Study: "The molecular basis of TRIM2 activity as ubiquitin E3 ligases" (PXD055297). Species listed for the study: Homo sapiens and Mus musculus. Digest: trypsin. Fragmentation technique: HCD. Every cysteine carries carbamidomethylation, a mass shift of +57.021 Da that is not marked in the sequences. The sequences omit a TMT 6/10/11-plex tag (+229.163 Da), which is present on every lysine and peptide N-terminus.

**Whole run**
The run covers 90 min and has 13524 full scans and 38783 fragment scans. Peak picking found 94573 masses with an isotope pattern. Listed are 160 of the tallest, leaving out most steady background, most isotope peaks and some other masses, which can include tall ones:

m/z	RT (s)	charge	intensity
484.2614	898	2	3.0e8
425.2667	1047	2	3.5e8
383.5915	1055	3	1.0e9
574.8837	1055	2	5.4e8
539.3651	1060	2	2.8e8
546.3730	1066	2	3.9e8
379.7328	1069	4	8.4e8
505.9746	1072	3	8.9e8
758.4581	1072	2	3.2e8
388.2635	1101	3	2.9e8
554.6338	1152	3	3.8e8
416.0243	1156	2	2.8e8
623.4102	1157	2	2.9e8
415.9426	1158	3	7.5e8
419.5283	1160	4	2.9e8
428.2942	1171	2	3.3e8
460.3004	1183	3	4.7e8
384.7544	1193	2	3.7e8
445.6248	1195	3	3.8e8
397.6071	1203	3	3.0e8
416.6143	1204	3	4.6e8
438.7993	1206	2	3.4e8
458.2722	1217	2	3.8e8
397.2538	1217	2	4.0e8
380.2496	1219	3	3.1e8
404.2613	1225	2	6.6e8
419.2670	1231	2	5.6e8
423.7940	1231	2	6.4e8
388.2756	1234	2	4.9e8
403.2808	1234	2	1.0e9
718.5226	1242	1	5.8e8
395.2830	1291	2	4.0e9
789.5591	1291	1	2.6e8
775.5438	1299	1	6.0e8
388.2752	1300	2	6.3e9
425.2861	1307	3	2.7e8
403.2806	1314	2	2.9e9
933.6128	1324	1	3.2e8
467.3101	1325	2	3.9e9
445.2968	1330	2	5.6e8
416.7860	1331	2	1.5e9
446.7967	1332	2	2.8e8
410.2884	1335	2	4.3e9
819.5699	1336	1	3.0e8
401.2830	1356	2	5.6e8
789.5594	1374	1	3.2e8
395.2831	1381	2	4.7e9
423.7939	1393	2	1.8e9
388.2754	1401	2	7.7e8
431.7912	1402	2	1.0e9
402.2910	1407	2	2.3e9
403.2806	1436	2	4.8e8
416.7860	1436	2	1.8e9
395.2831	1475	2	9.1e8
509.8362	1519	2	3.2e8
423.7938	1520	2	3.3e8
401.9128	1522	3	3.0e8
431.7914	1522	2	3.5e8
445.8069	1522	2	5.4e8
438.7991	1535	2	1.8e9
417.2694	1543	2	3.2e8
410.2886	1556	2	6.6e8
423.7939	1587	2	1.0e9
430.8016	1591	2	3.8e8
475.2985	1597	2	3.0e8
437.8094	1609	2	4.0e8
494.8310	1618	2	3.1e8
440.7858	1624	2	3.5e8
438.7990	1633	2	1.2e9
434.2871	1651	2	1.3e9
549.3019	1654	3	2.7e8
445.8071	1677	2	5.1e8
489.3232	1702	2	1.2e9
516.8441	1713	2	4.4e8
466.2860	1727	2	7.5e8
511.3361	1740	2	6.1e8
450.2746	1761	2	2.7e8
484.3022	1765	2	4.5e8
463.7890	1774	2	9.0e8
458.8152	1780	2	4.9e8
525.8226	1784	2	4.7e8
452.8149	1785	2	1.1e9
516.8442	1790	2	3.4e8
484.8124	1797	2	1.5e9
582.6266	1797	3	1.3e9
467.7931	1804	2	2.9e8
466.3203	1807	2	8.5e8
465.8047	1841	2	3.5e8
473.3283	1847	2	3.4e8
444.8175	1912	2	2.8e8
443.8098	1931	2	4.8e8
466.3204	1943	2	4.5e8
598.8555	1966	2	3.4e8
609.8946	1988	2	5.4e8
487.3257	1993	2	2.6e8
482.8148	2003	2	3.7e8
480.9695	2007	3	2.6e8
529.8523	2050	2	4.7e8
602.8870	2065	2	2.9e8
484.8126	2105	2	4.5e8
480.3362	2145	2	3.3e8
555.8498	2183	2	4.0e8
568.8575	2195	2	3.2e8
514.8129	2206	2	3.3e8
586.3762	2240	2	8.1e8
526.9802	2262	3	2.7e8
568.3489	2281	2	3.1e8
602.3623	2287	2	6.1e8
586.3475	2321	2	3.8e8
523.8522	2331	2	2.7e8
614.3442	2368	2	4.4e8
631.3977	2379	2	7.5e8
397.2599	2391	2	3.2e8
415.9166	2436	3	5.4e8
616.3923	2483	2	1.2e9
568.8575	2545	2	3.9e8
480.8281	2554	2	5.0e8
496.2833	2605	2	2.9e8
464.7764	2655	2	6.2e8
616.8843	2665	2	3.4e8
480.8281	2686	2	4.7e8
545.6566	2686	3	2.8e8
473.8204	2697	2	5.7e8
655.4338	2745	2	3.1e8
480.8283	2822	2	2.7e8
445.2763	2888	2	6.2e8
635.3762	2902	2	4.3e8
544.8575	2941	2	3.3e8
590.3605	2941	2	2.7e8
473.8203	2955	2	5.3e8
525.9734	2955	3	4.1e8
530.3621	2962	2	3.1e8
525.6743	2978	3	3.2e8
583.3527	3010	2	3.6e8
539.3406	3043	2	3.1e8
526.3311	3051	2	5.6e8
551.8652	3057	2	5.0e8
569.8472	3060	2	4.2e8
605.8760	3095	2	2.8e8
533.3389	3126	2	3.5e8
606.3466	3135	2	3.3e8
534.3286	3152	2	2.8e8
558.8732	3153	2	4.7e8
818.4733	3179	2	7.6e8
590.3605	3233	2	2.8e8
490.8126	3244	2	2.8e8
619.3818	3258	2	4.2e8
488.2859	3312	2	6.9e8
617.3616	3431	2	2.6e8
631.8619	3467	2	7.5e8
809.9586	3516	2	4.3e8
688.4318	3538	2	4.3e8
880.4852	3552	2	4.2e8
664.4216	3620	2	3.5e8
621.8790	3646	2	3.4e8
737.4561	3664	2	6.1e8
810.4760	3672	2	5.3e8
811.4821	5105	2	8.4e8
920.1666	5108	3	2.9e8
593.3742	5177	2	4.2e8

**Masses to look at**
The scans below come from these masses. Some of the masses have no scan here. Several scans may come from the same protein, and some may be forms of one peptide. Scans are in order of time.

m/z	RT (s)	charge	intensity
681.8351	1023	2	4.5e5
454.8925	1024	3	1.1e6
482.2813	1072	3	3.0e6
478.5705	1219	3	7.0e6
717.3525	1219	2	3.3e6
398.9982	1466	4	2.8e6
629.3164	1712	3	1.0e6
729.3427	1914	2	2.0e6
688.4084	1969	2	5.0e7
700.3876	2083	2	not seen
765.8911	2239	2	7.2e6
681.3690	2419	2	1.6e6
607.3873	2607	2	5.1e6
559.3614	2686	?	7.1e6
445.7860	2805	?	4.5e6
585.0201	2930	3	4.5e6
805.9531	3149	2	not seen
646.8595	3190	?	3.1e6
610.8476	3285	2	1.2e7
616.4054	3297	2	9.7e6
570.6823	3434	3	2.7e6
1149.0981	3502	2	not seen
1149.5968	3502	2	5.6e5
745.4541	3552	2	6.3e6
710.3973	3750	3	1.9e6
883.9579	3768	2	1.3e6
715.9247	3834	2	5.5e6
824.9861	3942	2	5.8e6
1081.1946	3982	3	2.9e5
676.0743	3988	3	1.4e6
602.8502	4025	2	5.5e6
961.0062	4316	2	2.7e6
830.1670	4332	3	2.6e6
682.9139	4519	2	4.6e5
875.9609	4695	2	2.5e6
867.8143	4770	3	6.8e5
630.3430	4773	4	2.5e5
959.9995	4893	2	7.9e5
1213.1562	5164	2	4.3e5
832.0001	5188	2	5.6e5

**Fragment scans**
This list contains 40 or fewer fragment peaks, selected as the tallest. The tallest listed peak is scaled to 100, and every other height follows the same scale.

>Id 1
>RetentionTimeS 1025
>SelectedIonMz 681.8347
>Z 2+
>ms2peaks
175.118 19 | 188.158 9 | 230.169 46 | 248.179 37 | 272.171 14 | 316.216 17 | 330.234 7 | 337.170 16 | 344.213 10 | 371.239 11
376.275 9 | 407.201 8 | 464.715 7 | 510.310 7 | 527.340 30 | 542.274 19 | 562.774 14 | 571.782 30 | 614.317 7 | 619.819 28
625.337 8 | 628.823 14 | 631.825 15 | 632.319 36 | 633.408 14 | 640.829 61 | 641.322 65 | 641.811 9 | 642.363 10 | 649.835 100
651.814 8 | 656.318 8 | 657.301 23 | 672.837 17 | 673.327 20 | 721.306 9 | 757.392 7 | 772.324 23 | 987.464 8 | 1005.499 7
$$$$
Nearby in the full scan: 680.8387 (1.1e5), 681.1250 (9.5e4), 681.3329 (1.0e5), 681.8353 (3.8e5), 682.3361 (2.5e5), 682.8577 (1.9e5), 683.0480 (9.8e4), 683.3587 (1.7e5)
Candidates, best first: {"NM(+15.99)DDDRVPR": 0.99}
Source protein: Eukaryotic translation initiation factor 3 subunit A (Eif3a, P23116)
What each peak is:
649.835  precursor-CH4SO 2+
230.169  tag ion
527.340  y4
657.301  b4-CH4SO
772.324  b5-CH4SO
673.327  precursor-NH3 2+
542.274  b3-CH4SO
175.118  y1
316.216  a1
272.171  y2
371.239  y3
344.213  b1
642.363  y5
721.306  b4
625.337  y5-NH3
757.392  y6
510.310  y4-NH3

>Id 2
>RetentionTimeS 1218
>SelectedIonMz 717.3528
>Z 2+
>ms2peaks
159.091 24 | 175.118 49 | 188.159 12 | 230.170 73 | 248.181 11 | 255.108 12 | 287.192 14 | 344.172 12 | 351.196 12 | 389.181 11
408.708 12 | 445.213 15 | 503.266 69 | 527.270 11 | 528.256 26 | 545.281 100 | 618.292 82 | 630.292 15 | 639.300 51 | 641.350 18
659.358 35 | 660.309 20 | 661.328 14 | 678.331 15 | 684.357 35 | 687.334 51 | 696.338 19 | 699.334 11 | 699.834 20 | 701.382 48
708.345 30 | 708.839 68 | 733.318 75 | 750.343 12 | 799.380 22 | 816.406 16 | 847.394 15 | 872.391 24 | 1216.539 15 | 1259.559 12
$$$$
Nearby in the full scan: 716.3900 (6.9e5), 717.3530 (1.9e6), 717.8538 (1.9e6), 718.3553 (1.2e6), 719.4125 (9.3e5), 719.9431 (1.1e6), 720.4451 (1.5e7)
Candidates, best first: {"GTDDDRPSWR": 0.99}
Source protein: Eukaryotic translation initiation factor 3 subunit A (Eif3a, P23116)
What each peak is:
545.281  y4
618.292  b4
733.318  b5
230.170  tag ion
503.266  b3
708.839  precursor-NH3 2+
175.118  y1
701.382  y5
684.357  y5-NH3
708.345  precursor-H2O 2+
528.256  y4-NH3
872.391  b6-NH3
159.091  imm(W)
799.380  y6-NH3
816.406  y6
445.213  b6 2+
630.292  b9 2+
287.192  b1
344.172  y2-NH3
351.196  y5 2+
408.708  y6 2+
527.270  y4-H2O

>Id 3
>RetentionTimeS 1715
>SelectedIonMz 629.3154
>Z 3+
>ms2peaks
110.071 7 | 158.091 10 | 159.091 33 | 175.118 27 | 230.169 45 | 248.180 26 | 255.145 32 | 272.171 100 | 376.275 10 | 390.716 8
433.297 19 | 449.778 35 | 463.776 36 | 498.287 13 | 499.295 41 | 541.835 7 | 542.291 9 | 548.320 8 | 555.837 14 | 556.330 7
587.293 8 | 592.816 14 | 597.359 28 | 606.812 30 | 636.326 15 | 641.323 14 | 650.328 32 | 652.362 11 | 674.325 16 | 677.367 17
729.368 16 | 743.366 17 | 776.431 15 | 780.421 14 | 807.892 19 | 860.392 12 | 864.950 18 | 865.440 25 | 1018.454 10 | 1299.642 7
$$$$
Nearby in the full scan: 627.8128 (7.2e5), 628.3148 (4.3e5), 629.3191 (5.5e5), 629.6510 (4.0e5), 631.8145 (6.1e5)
Candidates, best first: {"ERPGAGAGTGESWEPR": 0.99}
Source protein: Chondroitin sulfate synthase 2 (Chpf, Q6IQX7)
What each peak is:
272.171  y2
230.169  tag ion
159.091  imm(W)
255.145  y2-NH3
650.328  b12 2+
606.812  b11 2+
175.118  y1
807.892  b14 2+
743.366  b13 2+
674.325  y5
780.421  b6-NH3
641.323  b12-H2O 2+
498.287  b2-NH3
860.392  y7
652.362  b4-NH3
158.091  y1-NH3
1018.454  y9
542.291  b10 2+
390.716  b6-NH3 2+
587.293  y4
1299.642  b12

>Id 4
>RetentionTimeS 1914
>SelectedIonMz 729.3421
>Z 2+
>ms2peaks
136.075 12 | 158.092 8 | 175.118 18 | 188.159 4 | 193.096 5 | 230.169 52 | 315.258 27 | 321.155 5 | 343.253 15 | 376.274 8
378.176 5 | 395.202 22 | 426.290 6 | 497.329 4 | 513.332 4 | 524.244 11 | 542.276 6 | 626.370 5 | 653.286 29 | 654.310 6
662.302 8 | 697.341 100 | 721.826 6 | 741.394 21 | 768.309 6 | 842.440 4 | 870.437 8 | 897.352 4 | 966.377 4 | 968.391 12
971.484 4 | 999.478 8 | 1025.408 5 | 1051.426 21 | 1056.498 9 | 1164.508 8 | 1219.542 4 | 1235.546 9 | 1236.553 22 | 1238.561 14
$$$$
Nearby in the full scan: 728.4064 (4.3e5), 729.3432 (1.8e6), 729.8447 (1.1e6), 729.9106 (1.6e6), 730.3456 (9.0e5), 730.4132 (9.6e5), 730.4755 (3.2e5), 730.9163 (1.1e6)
Candidates, best first: {"LM(+15.99)AEDEEGYR": 0.99}
Source protein: SWI/SNF-related matrix-associated actin-dependent regulator of chromatin subfamily A member 4 (Smarca4, Q3TKT4) (or a close relative)
What each peak is:
697.341  precursor-CH4SO 2+
230.169  tag ion
653.286  y5
315.258  a1
395.202  y3
741.394  b5-CH4SO
1051.426  y9-CH4SO
175.118  y1
343.253  b1
136.075  imm(Y)
968.391  y8
524.244  y4
1056.498  b8-CH4SO
870.437  b6-CH4SO
999.478  b7-CH4SO
158.092  y1-NH3
426.290  b2-CH4SO
768.309  y6
321.155  y2-NH3
378.176  y3-NH3
626.370  b4-CH4SO
497.329  b3-CH4SO
897.352  y7

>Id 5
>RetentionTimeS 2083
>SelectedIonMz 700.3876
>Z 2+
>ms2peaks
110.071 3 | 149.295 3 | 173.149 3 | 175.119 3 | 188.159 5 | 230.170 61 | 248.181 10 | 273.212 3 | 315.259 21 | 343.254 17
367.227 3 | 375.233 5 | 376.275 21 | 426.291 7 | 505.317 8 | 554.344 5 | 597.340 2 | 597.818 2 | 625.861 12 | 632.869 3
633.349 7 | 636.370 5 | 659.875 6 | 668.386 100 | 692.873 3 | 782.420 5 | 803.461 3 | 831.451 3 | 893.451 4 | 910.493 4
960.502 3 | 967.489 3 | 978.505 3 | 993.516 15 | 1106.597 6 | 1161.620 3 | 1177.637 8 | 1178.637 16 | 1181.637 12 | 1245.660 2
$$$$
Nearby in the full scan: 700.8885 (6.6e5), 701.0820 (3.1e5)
Candidates, best first: {"LM(+15.99)QNYEK": 0.99}
Source protein: Probable ATP-dependent RNA helicase DDX10 (Ddx10, Q80Y44)
What each peak is:
668.386  y3
230.170  tag ion
376.275  y1
315.259  a1
343.254  b1
993.516  y6-CH4SO
505.317  y2
426.291  b2-CH4SO
782.420  y4
910.493  y5
893.451  y5-NH3
960.502  b6-CH4SO
831.451  b5-CH4SO

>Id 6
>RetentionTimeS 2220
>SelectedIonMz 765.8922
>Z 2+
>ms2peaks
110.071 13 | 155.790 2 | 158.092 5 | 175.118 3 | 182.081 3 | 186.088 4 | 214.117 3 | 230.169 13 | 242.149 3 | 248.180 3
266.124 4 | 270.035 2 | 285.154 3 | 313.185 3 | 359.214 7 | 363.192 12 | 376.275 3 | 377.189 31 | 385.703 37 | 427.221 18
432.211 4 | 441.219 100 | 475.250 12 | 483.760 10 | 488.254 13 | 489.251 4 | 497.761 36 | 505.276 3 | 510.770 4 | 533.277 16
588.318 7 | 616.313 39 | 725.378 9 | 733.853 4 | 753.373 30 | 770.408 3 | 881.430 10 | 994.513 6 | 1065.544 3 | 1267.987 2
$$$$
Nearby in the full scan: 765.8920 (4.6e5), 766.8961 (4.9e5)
Candidates, best first: {"EEQHQLAVNAY": 0.99}
Source protein: Eukaryotic translation initiation factor 3 subunit A (Eif3a, P23116)
What each peak is:
441.219  b5 2+
616.313  b3
497.761  b6 2+
753.373  b4
533.277  b7 2+
110.071  imm(H)
230.169  tag ion
488.254  b2
881.430  b5
725.378  a4
588.318  a3
359.214  b1
994.513  b6
158.092  internal NA-CO
186.088  internal NA
432.211  b5-H2O 2+
489.251  b6-NH3 2+
266.124  internal QH
242.149  internal QL
1065.544  b7
285.154  internal AVN
313.185  internal QLA
182.081  y1
214.117  internal VN

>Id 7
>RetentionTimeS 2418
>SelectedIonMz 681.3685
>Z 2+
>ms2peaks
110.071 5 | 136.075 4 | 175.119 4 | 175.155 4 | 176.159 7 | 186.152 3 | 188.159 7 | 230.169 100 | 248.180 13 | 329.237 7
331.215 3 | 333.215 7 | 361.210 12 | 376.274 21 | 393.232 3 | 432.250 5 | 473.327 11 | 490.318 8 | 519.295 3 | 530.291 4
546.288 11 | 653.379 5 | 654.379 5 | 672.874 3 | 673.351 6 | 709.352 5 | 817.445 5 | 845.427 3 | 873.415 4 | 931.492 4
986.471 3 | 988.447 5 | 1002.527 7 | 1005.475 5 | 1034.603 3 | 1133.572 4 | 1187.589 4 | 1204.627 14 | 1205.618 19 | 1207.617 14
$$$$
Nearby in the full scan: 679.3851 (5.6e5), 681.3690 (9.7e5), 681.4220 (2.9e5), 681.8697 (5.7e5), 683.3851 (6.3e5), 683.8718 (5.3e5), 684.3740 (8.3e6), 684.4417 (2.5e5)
Candidates, best first: {"MANYYNK": 0.99}
Source protein: Eukaryotic translation initiation factor 3 subunit A (Eif3a, P23116)
What each peak is:
230.169  tag ion
376.274  y1
361.210  b1
546.288  b3
490.318  y2
333.215  a1
709.352  b4
432.250  b2
653.379  y3
136.075  imm(Y)
986.471  b6

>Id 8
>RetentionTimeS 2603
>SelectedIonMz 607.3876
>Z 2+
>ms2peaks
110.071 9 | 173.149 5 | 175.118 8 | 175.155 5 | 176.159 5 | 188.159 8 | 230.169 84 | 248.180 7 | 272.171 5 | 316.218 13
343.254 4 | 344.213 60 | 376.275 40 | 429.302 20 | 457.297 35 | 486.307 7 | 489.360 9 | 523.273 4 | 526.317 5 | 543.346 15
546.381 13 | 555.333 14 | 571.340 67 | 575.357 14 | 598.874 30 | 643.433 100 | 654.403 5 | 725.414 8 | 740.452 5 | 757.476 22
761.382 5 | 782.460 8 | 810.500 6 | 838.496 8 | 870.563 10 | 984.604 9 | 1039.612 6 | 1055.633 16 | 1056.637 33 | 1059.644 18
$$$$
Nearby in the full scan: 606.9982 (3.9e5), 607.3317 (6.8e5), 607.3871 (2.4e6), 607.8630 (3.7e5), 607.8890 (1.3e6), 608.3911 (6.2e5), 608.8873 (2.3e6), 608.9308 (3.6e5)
Candidates, best first: {"NLNPGLK": 0.99}
Source protein: Inactive phospholipase C-like protein 2 (Plcl2, Q8K394)
What each peak is:
643.433  y4
230.169  tag ion
571.340  b3
344.213  b1
376.275  y1
457.297  b2
598.874  precursor-NH3 2+
757.476  y5
429.302  a2
543.346  a3
316.218  a1
546.381  y3
870.563  y6
489.360  y2
725.414  b5
838.496  b6
810.500  a6
740.452  y5-NH3

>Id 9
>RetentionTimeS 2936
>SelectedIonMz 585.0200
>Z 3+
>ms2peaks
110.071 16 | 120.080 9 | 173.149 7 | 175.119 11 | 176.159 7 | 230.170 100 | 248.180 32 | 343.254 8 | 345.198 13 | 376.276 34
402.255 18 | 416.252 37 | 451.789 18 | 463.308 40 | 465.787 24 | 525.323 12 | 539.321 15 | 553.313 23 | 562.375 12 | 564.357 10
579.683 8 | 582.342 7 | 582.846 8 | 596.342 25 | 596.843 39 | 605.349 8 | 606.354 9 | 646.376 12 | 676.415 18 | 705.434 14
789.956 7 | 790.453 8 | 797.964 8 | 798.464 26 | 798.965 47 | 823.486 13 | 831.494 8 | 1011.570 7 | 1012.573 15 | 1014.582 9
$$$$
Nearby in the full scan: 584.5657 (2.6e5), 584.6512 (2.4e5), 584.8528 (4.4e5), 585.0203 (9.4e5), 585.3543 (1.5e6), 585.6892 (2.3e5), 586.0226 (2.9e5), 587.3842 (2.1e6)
Candidates, best first: {"DKEVFNVSK": 0.99}
Source protein: Probable ATP-dependent RNA helicase DDX10 (Ddx10, Q80Y44)
What each peak is:
230.170  tag ion
463.308  y2
416.252  b3 2+
376.276  y1
596.342  b6 2+
465.787  b4 2+
676.415  y4
539.321  b5 2+
345.198  b1
823.486  y5
562.375  y3
120.080  imm(F)
831.494  b3

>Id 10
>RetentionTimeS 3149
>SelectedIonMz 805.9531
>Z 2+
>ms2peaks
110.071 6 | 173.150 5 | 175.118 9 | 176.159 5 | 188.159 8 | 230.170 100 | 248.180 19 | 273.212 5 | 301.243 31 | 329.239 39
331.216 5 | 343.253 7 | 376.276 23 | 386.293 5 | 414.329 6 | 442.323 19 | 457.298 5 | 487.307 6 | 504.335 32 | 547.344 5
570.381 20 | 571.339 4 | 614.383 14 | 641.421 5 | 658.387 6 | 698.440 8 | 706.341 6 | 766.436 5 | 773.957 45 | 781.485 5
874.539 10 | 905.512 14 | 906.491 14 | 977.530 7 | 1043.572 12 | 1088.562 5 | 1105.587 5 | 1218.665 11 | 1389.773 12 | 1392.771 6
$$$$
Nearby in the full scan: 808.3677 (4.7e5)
Candidates, best first: {"VIQAGM(+15.99)FDQK": 0.99}
Source protein: SWI/SNF-related matrix-associated actin-dependent regulator of chromatin subfamily A member 4 (Smarca4, Q3TKT4) (or a close relative)
What each peak is:
230.170  tag ion
773.957  precursor-CH4SO 2+
329.239  b1
504.335  y2
301.243  a1
376.276  y1
570.381  b3
442.323  b2
906.491  y6-CH4SO
1043.572  b8-CH4SO
1218.665  y9-CH4SO
698.440  b5
977.530  y7-CH4SO
414.329  a2
487.307  y2-NH3
641.421  b4
766.436  y4
1105.587  y8-CH4SO

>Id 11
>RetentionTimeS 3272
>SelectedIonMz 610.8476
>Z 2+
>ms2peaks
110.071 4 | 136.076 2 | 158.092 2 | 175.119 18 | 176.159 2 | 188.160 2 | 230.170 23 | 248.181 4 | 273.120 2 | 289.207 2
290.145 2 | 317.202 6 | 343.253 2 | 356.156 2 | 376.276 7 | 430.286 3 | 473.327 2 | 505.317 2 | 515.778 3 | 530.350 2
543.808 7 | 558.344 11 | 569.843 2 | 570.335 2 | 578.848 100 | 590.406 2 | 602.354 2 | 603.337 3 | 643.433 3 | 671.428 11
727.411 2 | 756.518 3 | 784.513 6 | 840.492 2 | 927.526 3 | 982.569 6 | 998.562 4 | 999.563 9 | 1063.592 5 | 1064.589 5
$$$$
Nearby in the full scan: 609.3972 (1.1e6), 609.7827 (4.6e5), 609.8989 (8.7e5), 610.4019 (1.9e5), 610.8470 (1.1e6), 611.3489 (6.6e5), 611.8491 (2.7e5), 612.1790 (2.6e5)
Candidates, best first: {"SLQLLM(+15.99)DR": 0.95}
Source protein: Eukaryotic translation initiation factor 3 subunit H (Eif3h, Q91WK2)
What each peak is:
578.848  precursor-CH4SO 2+
230.170  tag ion
175.119  y1
558.344  b3
671.428  b4
317.202  b1
784.513  b5
430.286  b2
756.518  a5
643.433  a4
290.145  y2
840.492  y7-CH4SO
273.120  y2-NH3
158.092  y1-NH3
530.350  a3
727.411  y6-CH4SO
289.207  a1

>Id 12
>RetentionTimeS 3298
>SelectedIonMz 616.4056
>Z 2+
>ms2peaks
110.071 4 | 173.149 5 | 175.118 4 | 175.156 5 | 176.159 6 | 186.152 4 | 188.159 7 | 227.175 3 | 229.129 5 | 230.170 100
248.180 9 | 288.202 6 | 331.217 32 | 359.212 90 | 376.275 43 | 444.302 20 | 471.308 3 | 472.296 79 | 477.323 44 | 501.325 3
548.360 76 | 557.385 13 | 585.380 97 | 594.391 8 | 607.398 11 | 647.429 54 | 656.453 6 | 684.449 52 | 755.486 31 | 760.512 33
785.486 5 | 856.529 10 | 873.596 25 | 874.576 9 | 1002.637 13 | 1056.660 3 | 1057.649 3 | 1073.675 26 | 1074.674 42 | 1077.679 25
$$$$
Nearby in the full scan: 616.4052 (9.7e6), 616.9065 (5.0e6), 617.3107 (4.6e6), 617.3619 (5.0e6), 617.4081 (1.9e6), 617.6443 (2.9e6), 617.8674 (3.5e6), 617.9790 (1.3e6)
Candidates, best first: {"ELLVATK": 0.99}
Source protein: Menin (Men1, O88559)
What each peak is:
230.170  tag ion
585.380  b3
359.212  b1
472.296  b2
548.360  y3
647.429  y4
684.449  b4
477.323  y2
376.275  y1
760.512  y5
331.217  a1
755.486  b5
873.596  y6
444.302  a2
557.385  a3
607.398  precursor-H2O 2+
856.529  b6
656.453  a4
227.175  internal LL

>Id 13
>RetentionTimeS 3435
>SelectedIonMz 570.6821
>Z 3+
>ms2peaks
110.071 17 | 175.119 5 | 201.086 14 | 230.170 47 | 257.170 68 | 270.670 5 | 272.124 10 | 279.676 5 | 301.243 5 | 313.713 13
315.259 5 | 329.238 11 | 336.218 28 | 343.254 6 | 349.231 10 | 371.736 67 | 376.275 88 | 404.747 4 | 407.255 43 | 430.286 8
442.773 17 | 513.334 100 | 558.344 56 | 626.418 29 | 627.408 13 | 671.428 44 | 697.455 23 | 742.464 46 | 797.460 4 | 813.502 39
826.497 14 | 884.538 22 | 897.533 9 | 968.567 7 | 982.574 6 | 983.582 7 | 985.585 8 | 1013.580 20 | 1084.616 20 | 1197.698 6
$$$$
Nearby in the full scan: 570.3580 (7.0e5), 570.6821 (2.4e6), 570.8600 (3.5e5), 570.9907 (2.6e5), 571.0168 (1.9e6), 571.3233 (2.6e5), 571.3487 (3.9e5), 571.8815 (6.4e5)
Candidates, best first: {"VTQLAAAEALHK": 0.99}
Source protein: Nicastrin (Ncstn, P57716)
What each peak is:
513.334  y2
376.275  y1
257.170  y2 2+
558.344  b3
230.170  tag ion
742.464  b5
671.428  b4
813.502  b6
626.418  y3
697.455  y4
884.538  b7
1013.580  b8
1084.616  b9
110.071  imm(H)
826.497  y5
201.086  internal AE
313.713  y3 2+
329.238  b1
349.231  y4 2+
272.124  internal AAE
897.533  y6
430.286  b2
985.585  a8
968.567  y7
1197.698  b10
301.243  a1
404.747  y5-H2O 2+

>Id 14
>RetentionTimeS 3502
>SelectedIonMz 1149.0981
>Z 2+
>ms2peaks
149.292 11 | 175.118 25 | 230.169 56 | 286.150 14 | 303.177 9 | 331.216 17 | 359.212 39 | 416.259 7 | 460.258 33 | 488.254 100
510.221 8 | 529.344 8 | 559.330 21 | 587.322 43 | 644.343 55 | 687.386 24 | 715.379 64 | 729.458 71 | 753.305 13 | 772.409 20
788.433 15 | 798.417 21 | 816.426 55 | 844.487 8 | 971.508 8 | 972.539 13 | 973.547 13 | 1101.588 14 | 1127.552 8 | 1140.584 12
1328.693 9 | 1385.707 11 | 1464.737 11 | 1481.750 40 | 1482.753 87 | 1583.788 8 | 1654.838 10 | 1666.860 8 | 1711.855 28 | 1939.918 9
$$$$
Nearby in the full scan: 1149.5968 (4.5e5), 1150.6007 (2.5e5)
Candidates, best first: {"EEVGATPGPEEQDSLLLQR": 0.99}
Source protein: Histone-lysine N-methyltransferase 2B (Kmt2b, O08550)
What each peak is:
488.254  b2
729.458  y6
715.379  b5
230.169  tag ion
816.426  b6
644.343  b4
587.322  b3
1481.750  y13
359.212  b1
460.258  a2
175.118  y1
687.386  a5
798.417  b6-H2O
559.330  a3
331.216  a1
788.433  a6
286.150  y2-NH3
1101.588  y9
973.547  y8 isotope
972.539  y8
1140.584  precursor-NH3 2+
1464.737  y13-NH3
303.177  y2
510.221  internal PGPEE
529.344  y4
844.487  y7
416.259  y3

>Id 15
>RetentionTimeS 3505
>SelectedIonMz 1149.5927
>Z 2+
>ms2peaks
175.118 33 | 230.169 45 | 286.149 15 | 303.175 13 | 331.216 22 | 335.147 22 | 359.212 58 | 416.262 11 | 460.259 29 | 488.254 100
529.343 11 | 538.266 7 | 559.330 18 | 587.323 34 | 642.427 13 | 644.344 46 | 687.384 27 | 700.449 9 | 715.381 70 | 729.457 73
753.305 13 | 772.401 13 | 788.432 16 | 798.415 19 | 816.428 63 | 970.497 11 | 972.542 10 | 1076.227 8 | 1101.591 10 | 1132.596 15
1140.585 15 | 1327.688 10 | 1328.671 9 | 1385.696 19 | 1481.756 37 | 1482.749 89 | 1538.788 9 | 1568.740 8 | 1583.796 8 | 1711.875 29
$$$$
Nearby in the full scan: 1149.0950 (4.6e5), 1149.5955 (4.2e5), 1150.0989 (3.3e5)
Candidates, best first: {"EEVGATPGPEEQDSLLLQR with an M+1 precursor": 0.99}
Source protein: Histone-lysine N-methyltransferase 2B (Kmt2b, O08550)
What each peak is:
488.254  b2
1482.749  y13 isotope
729.457  y6
715.381  b5
816.428  b6
359.212  b1
644.344  b4
230.169  tag ion
1481.756  y13
587.323  b3
175.118  y1
460.259  a2
687.384  a5
331.216  a1
798.415  b6-H2O
559.330  a3
788.432  a6
286.149  y2-NH3
1140.585  precursor-NH3 2+
303.175  y2
642.427  y5
970.497  b8
529.343  y4
416.262  y3
1327.688  y11
972.542  y8
1101.591  y9
1568.740  b13

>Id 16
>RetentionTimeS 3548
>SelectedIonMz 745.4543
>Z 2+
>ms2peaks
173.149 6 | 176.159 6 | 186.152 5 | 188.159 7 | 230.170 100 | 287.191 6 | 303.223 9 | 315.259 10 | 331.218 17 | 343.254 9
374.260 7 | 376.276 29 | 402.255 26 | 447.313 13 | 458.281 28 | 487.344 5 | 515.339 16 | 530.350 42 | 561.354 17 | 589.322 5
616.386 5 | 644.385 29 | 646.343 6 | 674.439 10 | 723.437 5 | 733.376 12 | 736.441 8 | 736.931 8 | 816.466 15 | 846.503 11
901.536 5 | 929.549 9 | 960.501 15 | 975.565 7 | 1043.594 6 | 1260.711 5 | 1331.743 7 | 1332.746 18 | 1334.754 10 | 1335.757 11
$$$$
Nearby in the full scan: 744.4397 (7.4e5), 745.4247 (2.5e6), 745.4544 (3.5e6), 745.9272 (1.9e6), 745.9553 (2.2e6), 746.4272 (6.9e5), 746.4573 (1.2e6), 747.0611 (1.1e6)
Candidates, best first: {"TALETALNAK": 0.99}
Source protein: SWI/SNF-related matrix-associated actin-dependent regulator of chromatin subfamily A member 4 (Smarca4, Q3TKT4)
What each peak is:
230.170  tag ion
644.385  b4
376.276  y1
402.255  b2
331.218  b1
561.354  y3
515.339  b3
816.466  b6
447.313  y2
674.439  y4
303.223  a1
929.549  b7
736.441  precursor-H2O 2+
975.565  y7
374.260  a2
1043.594  b8
487.344  a3
616.386  a4

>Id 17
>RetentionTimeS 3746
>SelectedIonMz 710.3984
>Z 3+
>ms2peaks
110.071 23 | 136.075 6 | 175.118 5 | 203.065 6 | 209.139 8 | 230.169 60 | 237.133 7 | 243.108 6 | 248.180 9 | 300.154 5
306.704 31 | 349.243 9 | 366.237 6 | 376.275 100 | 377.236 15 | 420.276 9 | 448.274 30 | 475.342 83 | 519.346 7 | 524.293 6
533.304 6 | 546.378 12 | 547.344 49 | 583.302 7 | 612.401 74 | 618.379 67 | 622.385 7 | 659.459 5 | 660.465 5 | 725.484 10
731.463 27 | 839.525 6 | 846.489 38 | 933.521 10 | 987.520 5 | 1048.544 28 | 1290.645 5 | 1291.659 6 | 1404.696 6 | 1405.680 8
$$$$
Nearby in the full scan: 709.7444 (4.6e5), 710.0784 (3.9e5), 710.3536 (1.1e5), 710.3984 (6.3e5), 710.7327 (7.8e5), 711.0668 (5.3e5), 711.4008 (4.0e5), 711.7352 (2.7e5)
Candidates, best first: {"FAVALDSDQNNIHVK": 0.99}
Source protein: Transcription elongation factor SPT5 (Supt5h, O55201)
What each peak is:
376.275  y1
475.342  y2
612.401  y3
618.379  b4
230.169  tag ion
547.344  b3
846.489  b6
306.704  y3 2+
448.274  b2
1048.544  b8
731.463  b5
110.071  imm(H)
377.236  b1
933.521  b7
725.484  y4
349.243  a1
209.139  internal HV-CO
237.133  internal HV
519.346  a3
203.065  internal DS
839.525  y5
1404.696  b11
243.108  internal QN
1291.659  b10 isotope
300.154  internal ALD
1290.645  b10

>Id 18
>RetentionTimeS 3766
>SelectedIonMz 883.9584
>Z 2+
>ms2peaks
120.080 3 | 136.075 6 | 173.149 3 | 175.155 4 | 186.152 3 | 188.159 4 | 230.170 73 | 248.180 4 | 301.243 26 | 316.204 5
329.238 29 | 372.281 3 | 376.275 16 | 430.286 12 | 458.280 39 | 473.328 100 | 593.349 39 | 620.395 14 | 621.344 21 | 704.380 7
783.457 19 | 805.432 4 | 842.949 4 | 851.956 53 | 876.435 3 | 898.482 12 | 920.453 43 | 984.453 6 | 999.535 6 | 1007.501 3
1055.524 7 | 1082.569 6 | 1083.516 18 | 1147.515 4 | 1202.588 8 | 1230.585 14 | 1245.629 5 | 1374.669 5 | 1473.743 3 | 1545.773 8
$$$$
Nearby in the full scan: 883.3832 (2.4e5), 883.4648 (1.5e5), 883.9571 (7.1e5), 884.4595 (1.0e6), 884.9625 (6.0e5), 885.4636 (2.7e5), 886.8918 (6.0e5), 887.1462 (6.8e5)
Candidates, best first: {"VEYM(+15.99)TDYFPK": 0.99}
Source protein: Ectonucleotide pyrophosphatase/phosphodiesterase family member 3 (Enpp3, Q6DYE8)
What each peak is:
473.328  y2
230.170  tag ion
851.956  precursor-CH4SO 2+
920.453  b6-CH4SO
458.280  b2
593.349  a3
329.238  b1
301.243  a1
621.344  b3
783.457  y4
1083.516  b7-CH4SO
376.275  y1
620.395  y3
1230.585  b8-CH4SO
898.482  y5
430.286  a2
704.380  b4-CH4SO
136.075  imm(Y)
984.453  b6
1082.569  y7-CH4SO
999.535  y6
1245.629  y8-CH4SO
1374.669  y9-CH4SO
1147.515  b7
805.432  b5-CH4SO
120.080  imm(F)

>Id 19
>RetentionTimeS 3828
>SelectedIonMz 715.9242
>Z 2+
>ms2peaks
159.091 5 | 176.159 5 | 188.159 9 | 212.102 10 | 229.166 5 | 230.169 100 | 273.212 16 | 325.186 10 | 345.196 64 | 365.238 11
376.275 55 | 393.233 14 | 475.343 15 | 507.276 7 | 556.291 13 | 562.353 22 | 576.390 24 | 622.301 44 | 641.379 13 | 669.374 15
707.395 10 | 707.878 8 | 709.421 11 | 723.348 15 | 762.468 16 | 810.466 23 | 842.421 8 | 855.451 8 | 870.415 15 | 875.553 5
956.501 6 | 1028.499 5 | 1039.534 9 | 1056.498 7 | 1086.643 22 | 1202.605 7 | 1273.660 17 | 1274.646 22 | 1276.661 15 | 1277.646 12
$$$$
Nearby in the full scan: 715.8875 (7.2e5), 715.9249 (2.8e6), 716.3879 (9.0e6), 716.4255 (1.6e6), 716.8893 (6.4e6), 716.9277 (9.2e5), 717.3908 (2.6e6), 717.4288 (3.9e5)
Candidates, best first: {"DPNLWTVK": 0.99}
Source protein: Transcription elongation factor SPT5 (Supt5h, O55201)
What each peak is:
230.169  tag ion
345.196  b1
376.275  y1
576.390  y3
1086.643  y7
762.468  y4
475.343  y2
669.374  b4
556.291  b3
641.379  a4
325.186  internal PNL
855.451  b5
956.501  b6
159.091  imm(W)
875.553  y5

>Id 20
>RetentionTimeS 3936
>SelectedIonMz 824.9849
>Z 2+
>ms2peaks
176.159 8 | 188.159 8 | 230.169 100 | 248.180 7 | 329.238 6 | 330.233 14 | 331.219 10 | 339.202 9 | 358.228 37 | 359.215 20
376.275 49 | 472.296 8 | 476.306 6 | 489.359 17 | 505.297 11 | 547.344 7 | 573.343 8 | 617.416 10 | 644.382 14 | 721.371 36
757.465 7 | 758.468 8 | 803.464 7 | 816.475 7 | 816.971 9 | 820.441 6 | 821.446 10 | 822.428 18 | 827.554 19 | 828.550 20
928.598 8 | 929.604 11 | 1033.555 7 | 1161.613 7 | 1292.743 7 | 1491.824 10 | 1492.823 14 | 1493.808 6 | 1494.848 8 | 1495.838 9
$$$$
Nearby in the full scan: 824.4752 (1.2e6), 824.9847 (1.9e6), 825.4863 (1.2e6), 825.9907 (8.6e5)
Candidates, best first: {"QFTDTPLQIK": 0.99}
Source protein: Transcription elongation factor SPT5 (Supt5h, O55201)
What each peak is:
230.169  tag ion
376.275  y1
358.228  b1
721.371  b4
828.550  y5 isotope
827.554  y5
489.359  y2
330.233  a1
505.297  b2
617.416  y3
339.202  internal PLQ
816.971  precursor-NH3 2+ isotope
928.598  y6
816.475  precursor-NH3 2+

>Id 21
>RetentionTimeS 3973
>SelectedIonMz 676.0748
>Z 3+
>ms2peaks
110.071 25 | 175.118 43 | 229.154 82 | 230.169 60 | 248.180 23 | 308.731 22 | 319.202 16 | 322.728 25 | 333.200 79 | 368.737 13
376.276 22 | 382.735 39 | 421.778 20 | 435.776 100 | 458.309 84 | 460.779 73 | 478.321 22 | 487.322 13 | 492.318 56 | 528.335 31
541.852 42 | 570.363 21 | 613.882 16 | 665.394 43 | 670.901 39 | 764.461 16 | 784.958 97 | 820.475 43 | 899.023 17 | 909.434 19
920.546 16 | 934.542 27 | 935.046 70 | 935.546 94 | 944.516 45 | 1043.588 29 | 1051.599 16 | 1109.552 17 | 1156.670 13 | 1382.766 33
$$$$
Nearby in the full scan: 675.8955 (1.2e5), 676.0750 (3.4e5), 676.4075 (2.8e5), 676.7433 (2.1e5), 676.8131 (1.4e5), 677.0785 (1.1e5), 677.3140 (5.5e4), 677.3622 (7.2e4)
Candidates, best first: {"GKPEIVGSNLDALVR": 0.99}
Source protein: Condensin complex subunit 1 (Ncapd2, Q8K2Z4)
What each peak is:
435.776  b4 2+
784.958  b11 2+
458.309  y4
230.169  tag ion
492.318  b5 2+
944.516  y9
175.118  y1
820.475  b12 2+
541.852  b6 2+
670.901  b9 2+
1382.766  y13
1043.588  y10
322.728  b2 2+
570.363  b7 2+
613.882  b8 2+
1156.670  y11

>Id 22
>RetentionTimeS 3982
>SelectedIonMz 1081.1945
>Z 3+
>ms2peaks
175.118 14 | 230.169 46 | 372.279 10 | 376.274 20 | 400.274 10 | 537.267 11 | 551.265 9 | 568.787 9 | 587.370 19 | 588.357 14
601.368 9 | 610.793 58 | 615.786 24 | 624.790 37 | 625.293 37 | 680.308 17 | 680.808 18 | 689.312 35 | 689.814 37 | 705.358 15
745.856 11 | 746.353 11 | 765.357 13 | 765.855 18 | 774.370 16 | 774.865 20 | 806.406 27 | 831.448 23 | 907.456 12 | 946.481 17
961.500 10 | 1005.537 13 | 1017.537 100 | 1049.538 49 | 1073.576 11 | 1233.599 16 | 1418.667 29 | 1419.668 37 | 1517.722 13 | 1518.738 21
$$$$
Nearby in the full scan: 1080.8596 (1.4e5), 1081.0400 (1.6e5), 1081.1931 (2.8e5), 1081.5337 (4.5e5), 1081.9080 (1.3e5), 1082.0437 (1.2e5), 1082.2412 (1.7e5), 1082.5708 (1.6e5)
Candidates, best first: {"TASSETTM(+15.99)EEELGLVGGATADDTEAELIR": 0.90}
Source protein: Condensin complex subunit 1 (Ncapd2, Q8K2Z4)
What each peak is:
230.169  tag ion
1419.668  y14 isotope
1418.667  y14
806.406  b6
831.448  y7
1518.738  y15 isotope
946.481  y8
1233.599  y11
705.358  b5
175.118  y1
1517.722  y15
907.456  b7
601.368  y5

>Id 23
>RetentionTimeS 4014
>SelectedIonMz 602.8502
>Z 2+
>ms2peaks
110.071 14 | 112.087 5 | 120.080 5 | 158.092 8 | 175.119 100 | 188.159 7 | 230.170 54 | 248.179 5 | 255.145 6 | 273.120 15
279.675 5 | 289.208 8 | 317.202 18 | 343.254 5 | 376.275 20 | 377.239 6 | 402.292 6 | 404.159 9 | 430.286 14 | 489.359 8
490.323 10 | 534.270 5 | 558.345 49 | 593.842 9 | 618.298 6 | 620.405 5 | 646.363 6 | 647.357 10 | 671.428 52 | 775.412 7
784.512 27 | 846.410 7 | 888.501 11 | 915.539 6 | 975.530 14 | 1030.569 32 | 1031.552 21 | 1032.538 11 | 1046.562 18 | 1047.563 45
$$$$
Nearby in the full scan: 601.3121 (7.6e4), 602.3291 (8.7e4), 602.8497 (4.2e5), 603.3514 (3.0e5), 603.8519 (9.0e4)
Compared with scan 11, the neutral mass is about 15.99 Da lighter. Shared peaks include scan 11's b1, b2, b3, b4, b5 and y1.
Candidates, best first: {"SLQLLMDR": 0.99}
Source protein: Eukaryotic translation initiation factor 3 subunit H (Eif3h, Q91WK2)
What each peak is:
175.119  y1
230.170  tag ion
671.428  b4
558.345  b3
784.512  b5
317.202  b1
273.120  y2-NH3
430.286  b2
888.501  y7
647.357  y5
404.159  y3-NH3
593.842  precursor-H2O 2+
158.092  y1-NH3
289.208  a1
775.412  y6
402.292  a2
534.270  y4
112.087  imm(R-NH3)

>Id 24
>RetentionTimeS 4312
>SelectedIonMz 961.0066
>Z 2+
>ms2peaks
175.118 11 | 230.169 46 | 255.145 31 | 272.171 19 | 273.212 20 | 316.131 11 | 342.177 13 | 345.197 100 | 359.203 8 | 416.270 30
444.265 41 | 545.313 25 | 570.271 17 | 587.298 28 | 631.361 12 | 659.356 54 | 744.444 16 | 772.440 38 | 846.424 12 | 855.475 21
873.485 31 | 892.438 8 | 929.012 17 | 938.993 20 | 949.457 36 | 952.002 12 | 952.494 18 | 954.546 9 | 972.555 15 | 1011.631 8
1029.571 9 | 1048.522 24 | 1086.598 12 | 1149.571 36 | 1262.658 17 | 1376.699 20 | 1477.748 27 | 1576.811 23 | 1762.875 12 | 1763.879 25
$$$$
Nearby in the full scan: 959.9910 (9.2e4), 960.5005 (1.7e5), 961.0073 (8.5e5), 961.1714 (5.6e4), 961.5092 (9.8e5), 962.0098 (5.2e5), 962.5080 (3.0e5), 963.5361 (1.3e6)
Candidates, best first: {"DVTNLTVGGFTPMSPR": 0.99}
Source protein: Transcription elongation factor SPT5 (Supt5h, O55201)
What each peak is:
345.197  b1
659.356  b4
230.169  tag ion
444.265  b2
772.440  b5
949.457  y9
1149.571  y11
873.485  b6
255.145  y2-NH3
416.270  a2
587.298  y5
1477.748  y14
545.313  b3
1048.522  y10
1576.811  y15
855.475  b6-H2O
1376.699  y13
272.171  y2
952.494  precursor-NH3 2+
570.271  y5-NH3
1262.658  y12
744.444  a5
972.555  b7
342.177  y3-NH3
631.361  a4
952.002  precursor-H2O 2+
1086.598  b9
175.118  y1
316.131  internal PMS
954.546  b7-H2O
1029.571  b8
359.203  y3
892.438  y8

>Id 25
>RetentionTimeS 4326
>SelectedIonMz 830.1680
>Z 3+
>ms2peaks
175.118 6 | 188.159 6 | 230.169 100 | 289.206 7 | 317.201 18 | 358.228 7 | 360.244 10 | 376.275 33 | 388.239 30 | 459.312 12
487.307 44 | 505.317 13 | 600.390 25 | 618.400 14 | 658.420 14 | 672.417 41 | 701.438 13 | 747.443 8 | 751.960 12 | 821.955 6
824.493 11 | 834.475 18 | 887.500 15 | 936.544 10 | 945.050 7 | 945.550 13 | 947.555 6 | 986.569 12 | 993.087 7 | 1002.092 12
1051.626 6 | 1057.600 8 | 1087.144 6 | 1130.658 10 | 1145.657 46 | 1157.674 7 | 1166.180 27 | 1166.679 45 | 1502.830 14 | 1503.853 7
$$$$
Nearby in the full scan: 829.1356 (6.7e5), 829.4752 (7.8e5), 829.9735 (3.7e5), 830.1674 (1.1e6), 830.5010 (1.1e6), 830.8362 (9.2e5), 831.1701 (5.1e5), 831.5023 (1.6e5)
Candidates, best first: {"SAVITEGVKPTLSELEK": 0.99}
Source protein: Transcription elongation factor SPT5 (Supt5h, O55201)
What each peak is:
230.169  tag ion
1145.657  y8
487.307  b3
672.417  b9 2+
376.275  y1
388.239  b2
600.390  b4
834.475  y5
317.201  b1
887.500  b7
618.400  y3
945.550  y13 2+ isotope
701.438  b5
505.317  y2
751.960  y9 2+
986.569  b8
459.312  a3
824.493  precursor-NH3 3+
936.544  y13-NH3 2+
360.244  a2
747.443  y4
289.206  a1
993.087  y14-NH3 2+
945.050  y13 2+
947.555  y6

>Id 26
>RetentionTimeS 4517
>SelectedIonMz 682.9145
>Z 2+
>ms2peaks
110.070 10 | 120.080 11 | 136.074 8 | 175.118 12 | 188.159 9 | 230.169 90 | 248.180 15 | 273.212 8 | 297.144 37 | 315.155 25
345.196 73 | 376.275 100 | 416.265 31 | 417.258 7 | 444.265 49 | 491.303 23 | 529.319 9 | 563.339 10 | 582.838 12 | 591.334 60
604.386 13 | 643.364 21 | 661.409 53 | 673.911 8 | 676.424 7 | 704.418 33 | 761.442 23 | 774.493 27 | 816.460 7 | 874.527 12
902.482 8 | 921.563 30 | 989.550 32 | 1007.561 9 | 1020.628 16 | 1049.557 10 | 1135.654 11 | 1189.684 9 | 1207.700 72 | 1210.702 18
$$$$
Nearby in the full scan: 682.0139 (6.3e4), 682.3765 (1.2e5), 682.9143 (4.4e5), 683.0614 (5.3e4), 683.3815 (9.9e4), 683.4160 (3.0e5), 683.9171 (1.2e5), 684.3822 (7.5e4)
Candidates, best first: {"DVFGLLDK": 0.50, "DVFGLDLK": 0.20, "DVFLGDLK": 0.05}
What each peak is for the first candidate:
376.275  y1
230.169  tag ion
345.196  b1
591.334  b3
444.265  b2
989.550  b7
921.563  y6
774.493  y5
491.303  y2
761.442  b5
1020.628  y7
604.386  y3
874.527  b6
120.080  imm(F)
563.339  a3
673.911  precursor-H2O 2+

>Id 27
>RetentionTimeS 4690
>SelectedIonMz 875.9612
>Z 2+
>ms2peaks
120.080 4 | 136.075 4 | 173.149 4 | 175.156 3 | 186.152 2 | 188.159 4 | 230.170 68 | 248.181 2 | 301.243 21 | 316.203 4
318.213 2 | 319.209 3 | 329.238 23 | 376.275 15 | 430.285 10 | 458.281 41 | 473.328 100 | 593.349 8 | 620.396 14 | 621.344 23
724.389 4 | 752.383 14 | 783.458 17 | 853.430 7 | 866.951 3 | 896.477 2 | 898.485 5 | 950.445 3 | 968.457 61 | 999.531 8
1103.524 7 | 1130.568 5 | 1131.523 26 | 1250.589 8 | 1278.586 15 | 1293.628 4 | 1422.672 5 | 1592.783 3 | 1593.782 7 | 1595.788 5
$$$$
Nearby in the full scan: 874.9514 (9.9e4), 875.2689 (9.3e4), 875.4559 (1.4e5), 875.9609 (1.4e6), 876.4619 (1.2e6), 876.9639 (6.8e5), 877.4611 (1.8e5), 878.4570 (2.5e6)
Compared with scan 18, the neutral mass is about 15.99 Da lighter. Shared peaks include scan 18's b2, b3, y1, y2, y3, y4, y5 and y6. Moved by the same mass: that scan's b6 to 968.457, b7 to 1131.523.
Candidates, best first: {"VEYMTDYFPK": 0.99}
Source protein: Ectonucleotide pyrophosphatase/phosphodiesterase family member 3 (Enpp3, Q6DYE8)
What each peak is:
473.328  y2
230.170  tag ion
968.457  b6
458.281  b2
1131.523  b7
329.238  b1
621.344  b3
301.243  a1
783.458  y4
376.275  y1
1278.586  b8
620.396  y3
752.383  b4
430.285  a2
1250.589  a8
593.349  a3
999.531  y6
853.430  b5
1103.524  a7
1130.568  y7
898.485  y5
1422.672  y9
1293.628  y8
136.075  imm(Y)
724.389  a4
120.080  imm(F)
950.445  b6-H2O
866.951  precursor-H2O 2+

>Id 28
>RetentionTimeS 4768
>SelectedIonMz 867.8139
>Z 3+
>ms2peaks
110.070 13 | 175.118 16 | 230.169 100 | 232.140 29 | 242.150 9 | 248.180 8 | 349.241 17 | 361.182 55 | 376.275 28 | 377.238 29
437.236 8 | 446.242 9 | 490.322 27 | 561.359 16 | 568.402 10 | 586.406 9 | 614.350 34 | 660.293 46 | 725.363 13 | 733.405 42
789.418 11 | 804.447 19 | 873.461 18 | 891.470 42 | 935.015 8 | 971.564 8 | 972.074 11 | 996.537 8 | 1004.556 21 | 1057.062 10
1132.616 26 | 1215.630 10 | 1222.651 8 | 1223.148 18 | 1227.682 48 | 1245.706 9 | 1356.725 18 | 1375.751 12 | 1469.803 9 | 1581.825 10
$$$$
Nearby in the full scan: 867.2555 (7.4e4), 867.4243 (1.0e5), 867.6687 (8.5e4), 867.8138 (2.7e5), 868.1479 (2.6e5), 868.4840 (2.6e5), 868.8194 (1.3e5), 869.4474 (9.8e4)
Candidates, best first: {"FLAGDASLQIEPLKPSDEGR": 0.99}
Source protein: CXADR-like membrane protein (Clmp, Q8R373)
What each peak is:
230.169  tag ion
361.182  y3
1227.682  y9
660.293  y6
733.405  b5
891.470  b7
614.350  y9 2+
377.238  b1
232.140  y2
490.322  b2
1132.616  b9
1004.556  b8
804.447  b6
1356.725  y10
873.461  b7-H2O
349.241  a1
175.118  y1
561.359  b3
568.402  internal PLK
1469.803  y11
1245.706  b10
242.150  internal LQ
935.015  y15 2+
971.564  b14 2+

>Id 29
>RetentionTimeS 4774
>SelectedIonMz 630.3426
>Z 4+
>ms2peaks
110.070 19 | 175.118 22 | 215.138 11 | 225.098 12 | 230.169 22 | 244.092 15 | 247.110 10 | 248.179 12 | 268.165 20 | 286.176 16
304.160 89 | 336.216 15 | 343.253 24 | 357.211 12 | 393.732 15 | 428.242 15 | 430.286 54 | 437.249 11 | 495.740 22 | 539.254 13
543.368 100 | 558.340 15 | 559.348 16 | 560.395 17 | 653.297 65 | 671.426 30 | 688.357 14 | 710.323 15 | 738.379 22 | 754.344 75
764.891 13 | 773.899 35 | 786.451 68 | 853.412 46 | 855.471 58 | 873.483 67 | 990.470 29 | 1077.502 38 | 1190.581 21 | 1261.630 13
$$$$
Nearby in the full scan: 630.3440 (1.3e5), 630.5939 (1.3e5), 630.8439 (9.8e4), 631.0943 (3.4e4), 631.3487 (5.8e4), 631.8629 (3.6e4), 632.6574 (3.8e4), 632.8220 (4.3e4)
Candidates, best first: {"LSLQDSVATLALSHVTPHDER": 0.99}
Source protein: Cell surface glycoprotein MUC18 (Mcam, Q8R2Y2)
What each peak is:
543.368  b3
304.160  y2
754.344  y6
786.451  b5
873.483  b6
653.297  y5
855.471  b6-H2O
430.286  b2
853.412  y7
1077.502  y9
773.899  y14 2+
671.426  b4
990.470  y8
343.253  b1
495.740  y8 2+
175.118  y1
738.379  y13 2+
230.169  tag ion
1190.581  y10
268.165  internal ATL-H2O
110.070  imm(H)
286.176  internal ATL
244.092  internal QD
539.254  y9 2+
1261.630  y11
764.891  y14-H2O 2+
357.211  internal ATLA
225.098  internal SH
437.249  internal LSHV
215.138  internal TL

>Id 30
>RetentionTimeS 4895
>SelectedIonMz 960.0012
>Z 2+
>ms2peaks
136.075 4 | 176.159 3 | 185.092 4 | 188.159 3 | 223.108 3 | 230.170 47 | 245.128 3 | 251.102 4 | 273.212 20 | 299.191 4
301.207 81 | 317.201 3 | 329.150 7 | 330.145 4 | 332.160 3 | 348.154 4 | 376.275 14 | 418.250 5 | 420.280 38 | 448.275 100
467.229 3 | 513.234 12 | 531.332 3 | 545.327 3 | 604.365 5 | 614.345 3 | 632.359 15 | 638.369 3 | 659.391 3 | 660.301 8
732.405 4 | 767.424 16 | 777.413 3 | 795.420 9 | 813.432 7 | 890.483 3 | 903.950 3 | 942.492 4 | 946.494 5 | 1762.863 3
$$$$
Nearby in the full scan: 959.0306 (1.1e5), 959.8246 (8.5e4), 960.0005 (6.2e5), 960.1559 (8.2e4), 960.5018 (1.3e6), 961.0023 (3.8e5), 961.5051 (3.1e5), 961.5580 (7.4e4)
Candidates, best first: {"STLSNWAYEFDK": 0.85}
Source protein: SWI/SNF-related matrix-associated actin-dependent regulator of chromatin subfamily A member 4 (Smarca4, Q3TKT4)
What each peak is:
230.170  tag ion
376.275  y1
418.250  b2
732.405  b5
136.075  imm(Y)
638.369  y3
317.201  b1
531.332  b3

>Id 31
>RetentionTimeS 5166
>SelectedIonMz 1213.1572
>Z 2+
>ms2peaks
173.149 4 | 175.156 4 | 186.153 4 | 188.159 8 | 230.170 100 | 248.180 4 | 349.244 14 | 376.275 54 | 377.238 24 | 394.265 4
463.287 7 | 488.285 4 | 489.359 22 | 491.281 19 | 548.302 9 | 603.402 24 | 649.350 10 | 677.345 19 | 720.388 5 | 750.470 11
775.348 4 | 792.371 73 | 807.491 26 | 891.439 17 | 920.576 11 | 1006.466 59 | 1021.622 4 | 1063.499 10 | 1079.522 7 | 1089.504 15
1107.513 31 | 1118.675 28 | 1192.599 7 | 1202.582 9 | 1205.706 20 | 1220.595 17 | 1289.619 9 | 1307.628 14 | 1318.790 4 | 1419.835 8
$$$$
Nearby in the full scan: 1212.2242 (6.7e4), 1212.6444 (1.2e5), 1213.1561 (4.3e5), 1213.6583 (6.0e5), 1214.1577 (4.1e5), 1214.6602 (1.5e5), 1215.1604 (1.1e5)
Candidates, best first: {"FNGEDVDTISPTLGFNIK": 0.99}
Source protein: ADP-ribosylation factor-like protein 2 (Arl2, Q9D0J4)
What each peak is:
230.170  tag ion
792.371  b5
1006.466  b7
376.275  y1
1107.513  b8
1118.675  y8
807.491  y5
377.238  b1
603.402  y3
489.359  y2
1205.706  y9
677.345  b4
491.281  b2
1220.595  b9
891.439  b6
1089.504  b8-H2O
349.244  a1
1307.628  b10
920.576  y6
750.470  y4
649.350  a4
1202.582  b9-H2O
548.302  b3
1289.619  b10-H2O
1419.835  y11
1079.522  a8
463.287  a2
1192.599  a9
775.348  b5-NH3
1318.790  y10
1021.622  y7

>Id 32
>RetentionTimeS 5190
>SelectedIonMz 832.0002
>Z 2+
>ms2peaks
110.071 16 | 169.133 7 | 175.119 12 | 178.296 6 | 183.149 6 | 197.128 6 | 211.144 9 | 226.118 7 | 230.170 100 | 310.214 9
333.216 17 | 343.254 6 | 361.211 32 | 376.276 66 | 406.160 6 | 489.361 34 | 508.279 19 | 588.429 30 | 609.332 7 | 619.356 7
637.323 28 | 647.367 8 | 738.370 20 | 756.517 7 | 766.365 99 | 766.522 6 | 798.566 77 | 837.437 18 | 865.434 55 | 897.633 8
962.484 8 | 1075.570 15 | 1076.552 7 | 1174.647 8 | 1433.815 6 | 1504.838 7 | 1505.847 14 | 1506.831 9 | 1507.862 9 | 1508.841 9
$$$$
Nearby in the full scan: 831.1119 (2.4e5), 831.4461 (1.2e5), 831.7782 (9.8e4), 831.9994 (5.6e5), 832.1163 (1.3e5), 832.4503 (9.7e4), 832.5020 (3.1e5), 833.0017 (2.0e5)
Candidates, best first: {"MFEEVPIVIK": 0.99}
Source protein: Eukaryotic translation initiation factor 3 subunit H (Eif3h, Q91WK2)
What each peak is:
230.170  tag ion
766.365  b4
798.566  y5
376.276  y1
865.434  b5
489.361  y2
361.211  b1
588.429  y3
637.323  b3
738.370  a4
508.279  b2
837.437  a5
333.216  a1
1075.570  b7
310.214  internal VPI
211.144  internal PI
897.633  y6
962.484  b6
1174.647  b8
609.332  a3
169.133  internal VP-CO
183.149  internal PI-CO
406.160  internal FEE
197.128  internal VP

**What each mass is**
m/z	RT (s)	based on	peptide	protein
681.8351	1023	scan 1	NM(+15.99)DDDRVPR	Eif3a
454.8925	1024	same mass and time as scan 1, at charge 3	NM(+15.99)DDDRVPR	Eif3a
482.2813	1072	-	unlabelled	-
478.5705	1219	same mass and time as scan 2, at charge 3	GTDDDRPSWR	Eif3a
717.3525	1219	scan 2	GTDDDRPSWR	Eif3a
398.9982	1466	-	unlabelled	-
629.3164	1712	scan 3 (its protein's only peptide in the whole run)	ERPGAGAGTGESWEPR	Chpf (rests on one peptide)
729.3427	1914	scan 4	LM(+15.99)AEDEEGYR	Smarca4 (or a close relative)
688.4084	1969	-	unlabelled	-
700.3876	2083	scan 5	LM(+15.99)QNYEK	Ddx10
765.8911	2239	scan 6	EEQHQLAVNAY	Eif3a
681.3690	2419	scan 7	MANYYNK	Eif3a
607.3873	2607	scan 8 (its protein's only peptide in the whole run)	NLNPGLK	Plcl2 (rests on one peptide)
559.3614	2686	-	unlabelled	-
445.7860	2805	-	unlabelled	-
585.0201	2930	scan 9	DKEVFNVSK	Ddx10
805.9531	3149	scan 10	VIQAGM(+15.99)FDQK	Smarca4 (or a close relative)
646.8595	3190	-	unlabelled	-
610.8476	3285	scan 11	SLQLLM(+15.99)DR	Eif3h
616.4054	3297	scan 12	ELLVATK	Men1
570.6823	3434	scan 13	VTQLAAAEALHK	Ncstn
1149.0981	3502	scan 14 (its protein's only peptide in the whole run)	EEVGATPGPEEQDSLLLQR	Kmt2b (rests on one peptide)
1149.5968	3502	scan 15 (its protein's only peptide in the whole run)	EEVGATPGPEEQDSLLLQR with an M+1 precursor	Kmt2b (rests on one peptide)
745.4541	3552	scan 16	TALETALNAK	Smarca4
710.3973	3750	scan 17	FAVALDSDQNNIHVK	Supt5h
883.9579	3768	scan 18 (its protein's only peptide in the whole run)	VEYM(+15.99)TDYFPK	Enpp3 (rests on one peptide)
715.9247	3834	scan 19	DPNLWTVK	Supt5h
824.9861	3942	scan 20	QFTDTPLQIK	Supt5h
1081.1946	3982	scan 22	TASSETTM(+15.99)EEELGLVGGATADDTEAELIR	Ncapd2
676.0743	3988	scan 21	GKPEIVGSNLDALVR	Ncapd2
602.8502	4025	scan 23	SLQLLMDR	Eif3h
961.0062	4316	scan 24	DVTNLTVGGFTPMSPR	Supt5h
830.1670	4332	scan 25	SAVITEGVKPTLSELEK	Supt5h
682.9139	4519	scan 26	DVFGLLDK (only a guess)	-
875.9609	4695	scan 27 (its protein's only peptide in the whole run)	VEYMTDYFPK	Enpp3 (rests on one peptide)
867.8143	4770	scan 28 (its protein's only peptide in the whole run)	FLAGDASLQIEPLKPSDEGR	Clmp (rests on one peptide)
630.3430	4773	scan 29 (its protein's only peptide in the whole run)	LSLQDSVATLALSHVTPHDER	Mcam (rests on one peptide)
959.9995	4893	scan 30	STLSNWAYEFDK	Smarca4
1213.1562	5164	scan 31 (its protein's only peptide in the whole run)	FNGEDVDTISPTLGFNIK	Arl2 (rests on one peptide)
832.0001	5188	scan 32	MFEEVPIVIK	Eif3h

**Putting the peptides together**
- Scans 1, 2, 6 and 7: 4 peptides of Eukaryotic translation initiation factor 3 subunit A (Eif3a, P23116). These scans cover residues 272-278, 547-557, 981-990 and 1112-1120 of its 1344 residues.
- Scans 4, 10, 16 and 30: 4 peptides of SWI/SNF-related matrix-associated actin-dependent regulator of chromatin subfamily A member 4 (Smarca4, Q3TKT4). These scans cover residues 428-437, 530-539, 813-824 and 1228-1237 of its 1613 residues. 2 of the peptides could also come from a close relative.
- Scans 5 and 9: 2 peptides of Probable ATP-dependent RNA helicase DDX10 (Ddx10, Q80Y44). These scans cover residues 56-62 and 485-493 of its 875 residues.
- Scans 11, 23 and 32: 2 peptides of Eukaryotic translation initiation factor 3 subunit H (Eif3h, Q91WK2). These scans cover residues 197-206 and 242-249 of its 352 residues.
- Scans 17, 19, 20, 24 and 25: 5 peptides of Transcription elongation factor SPT5 (Supt5h, O55201). These scans cover residues 174-181, 202-211, 377-393, 581-595 and 651-666 of its 1082 residues.
- Scans 21 and 22: 2 peptides of Condensin complex subunit 1 (Ncapd2, Q8K2Z4). These scans cover residues 774-788 and 959-987 of its 1392 residues.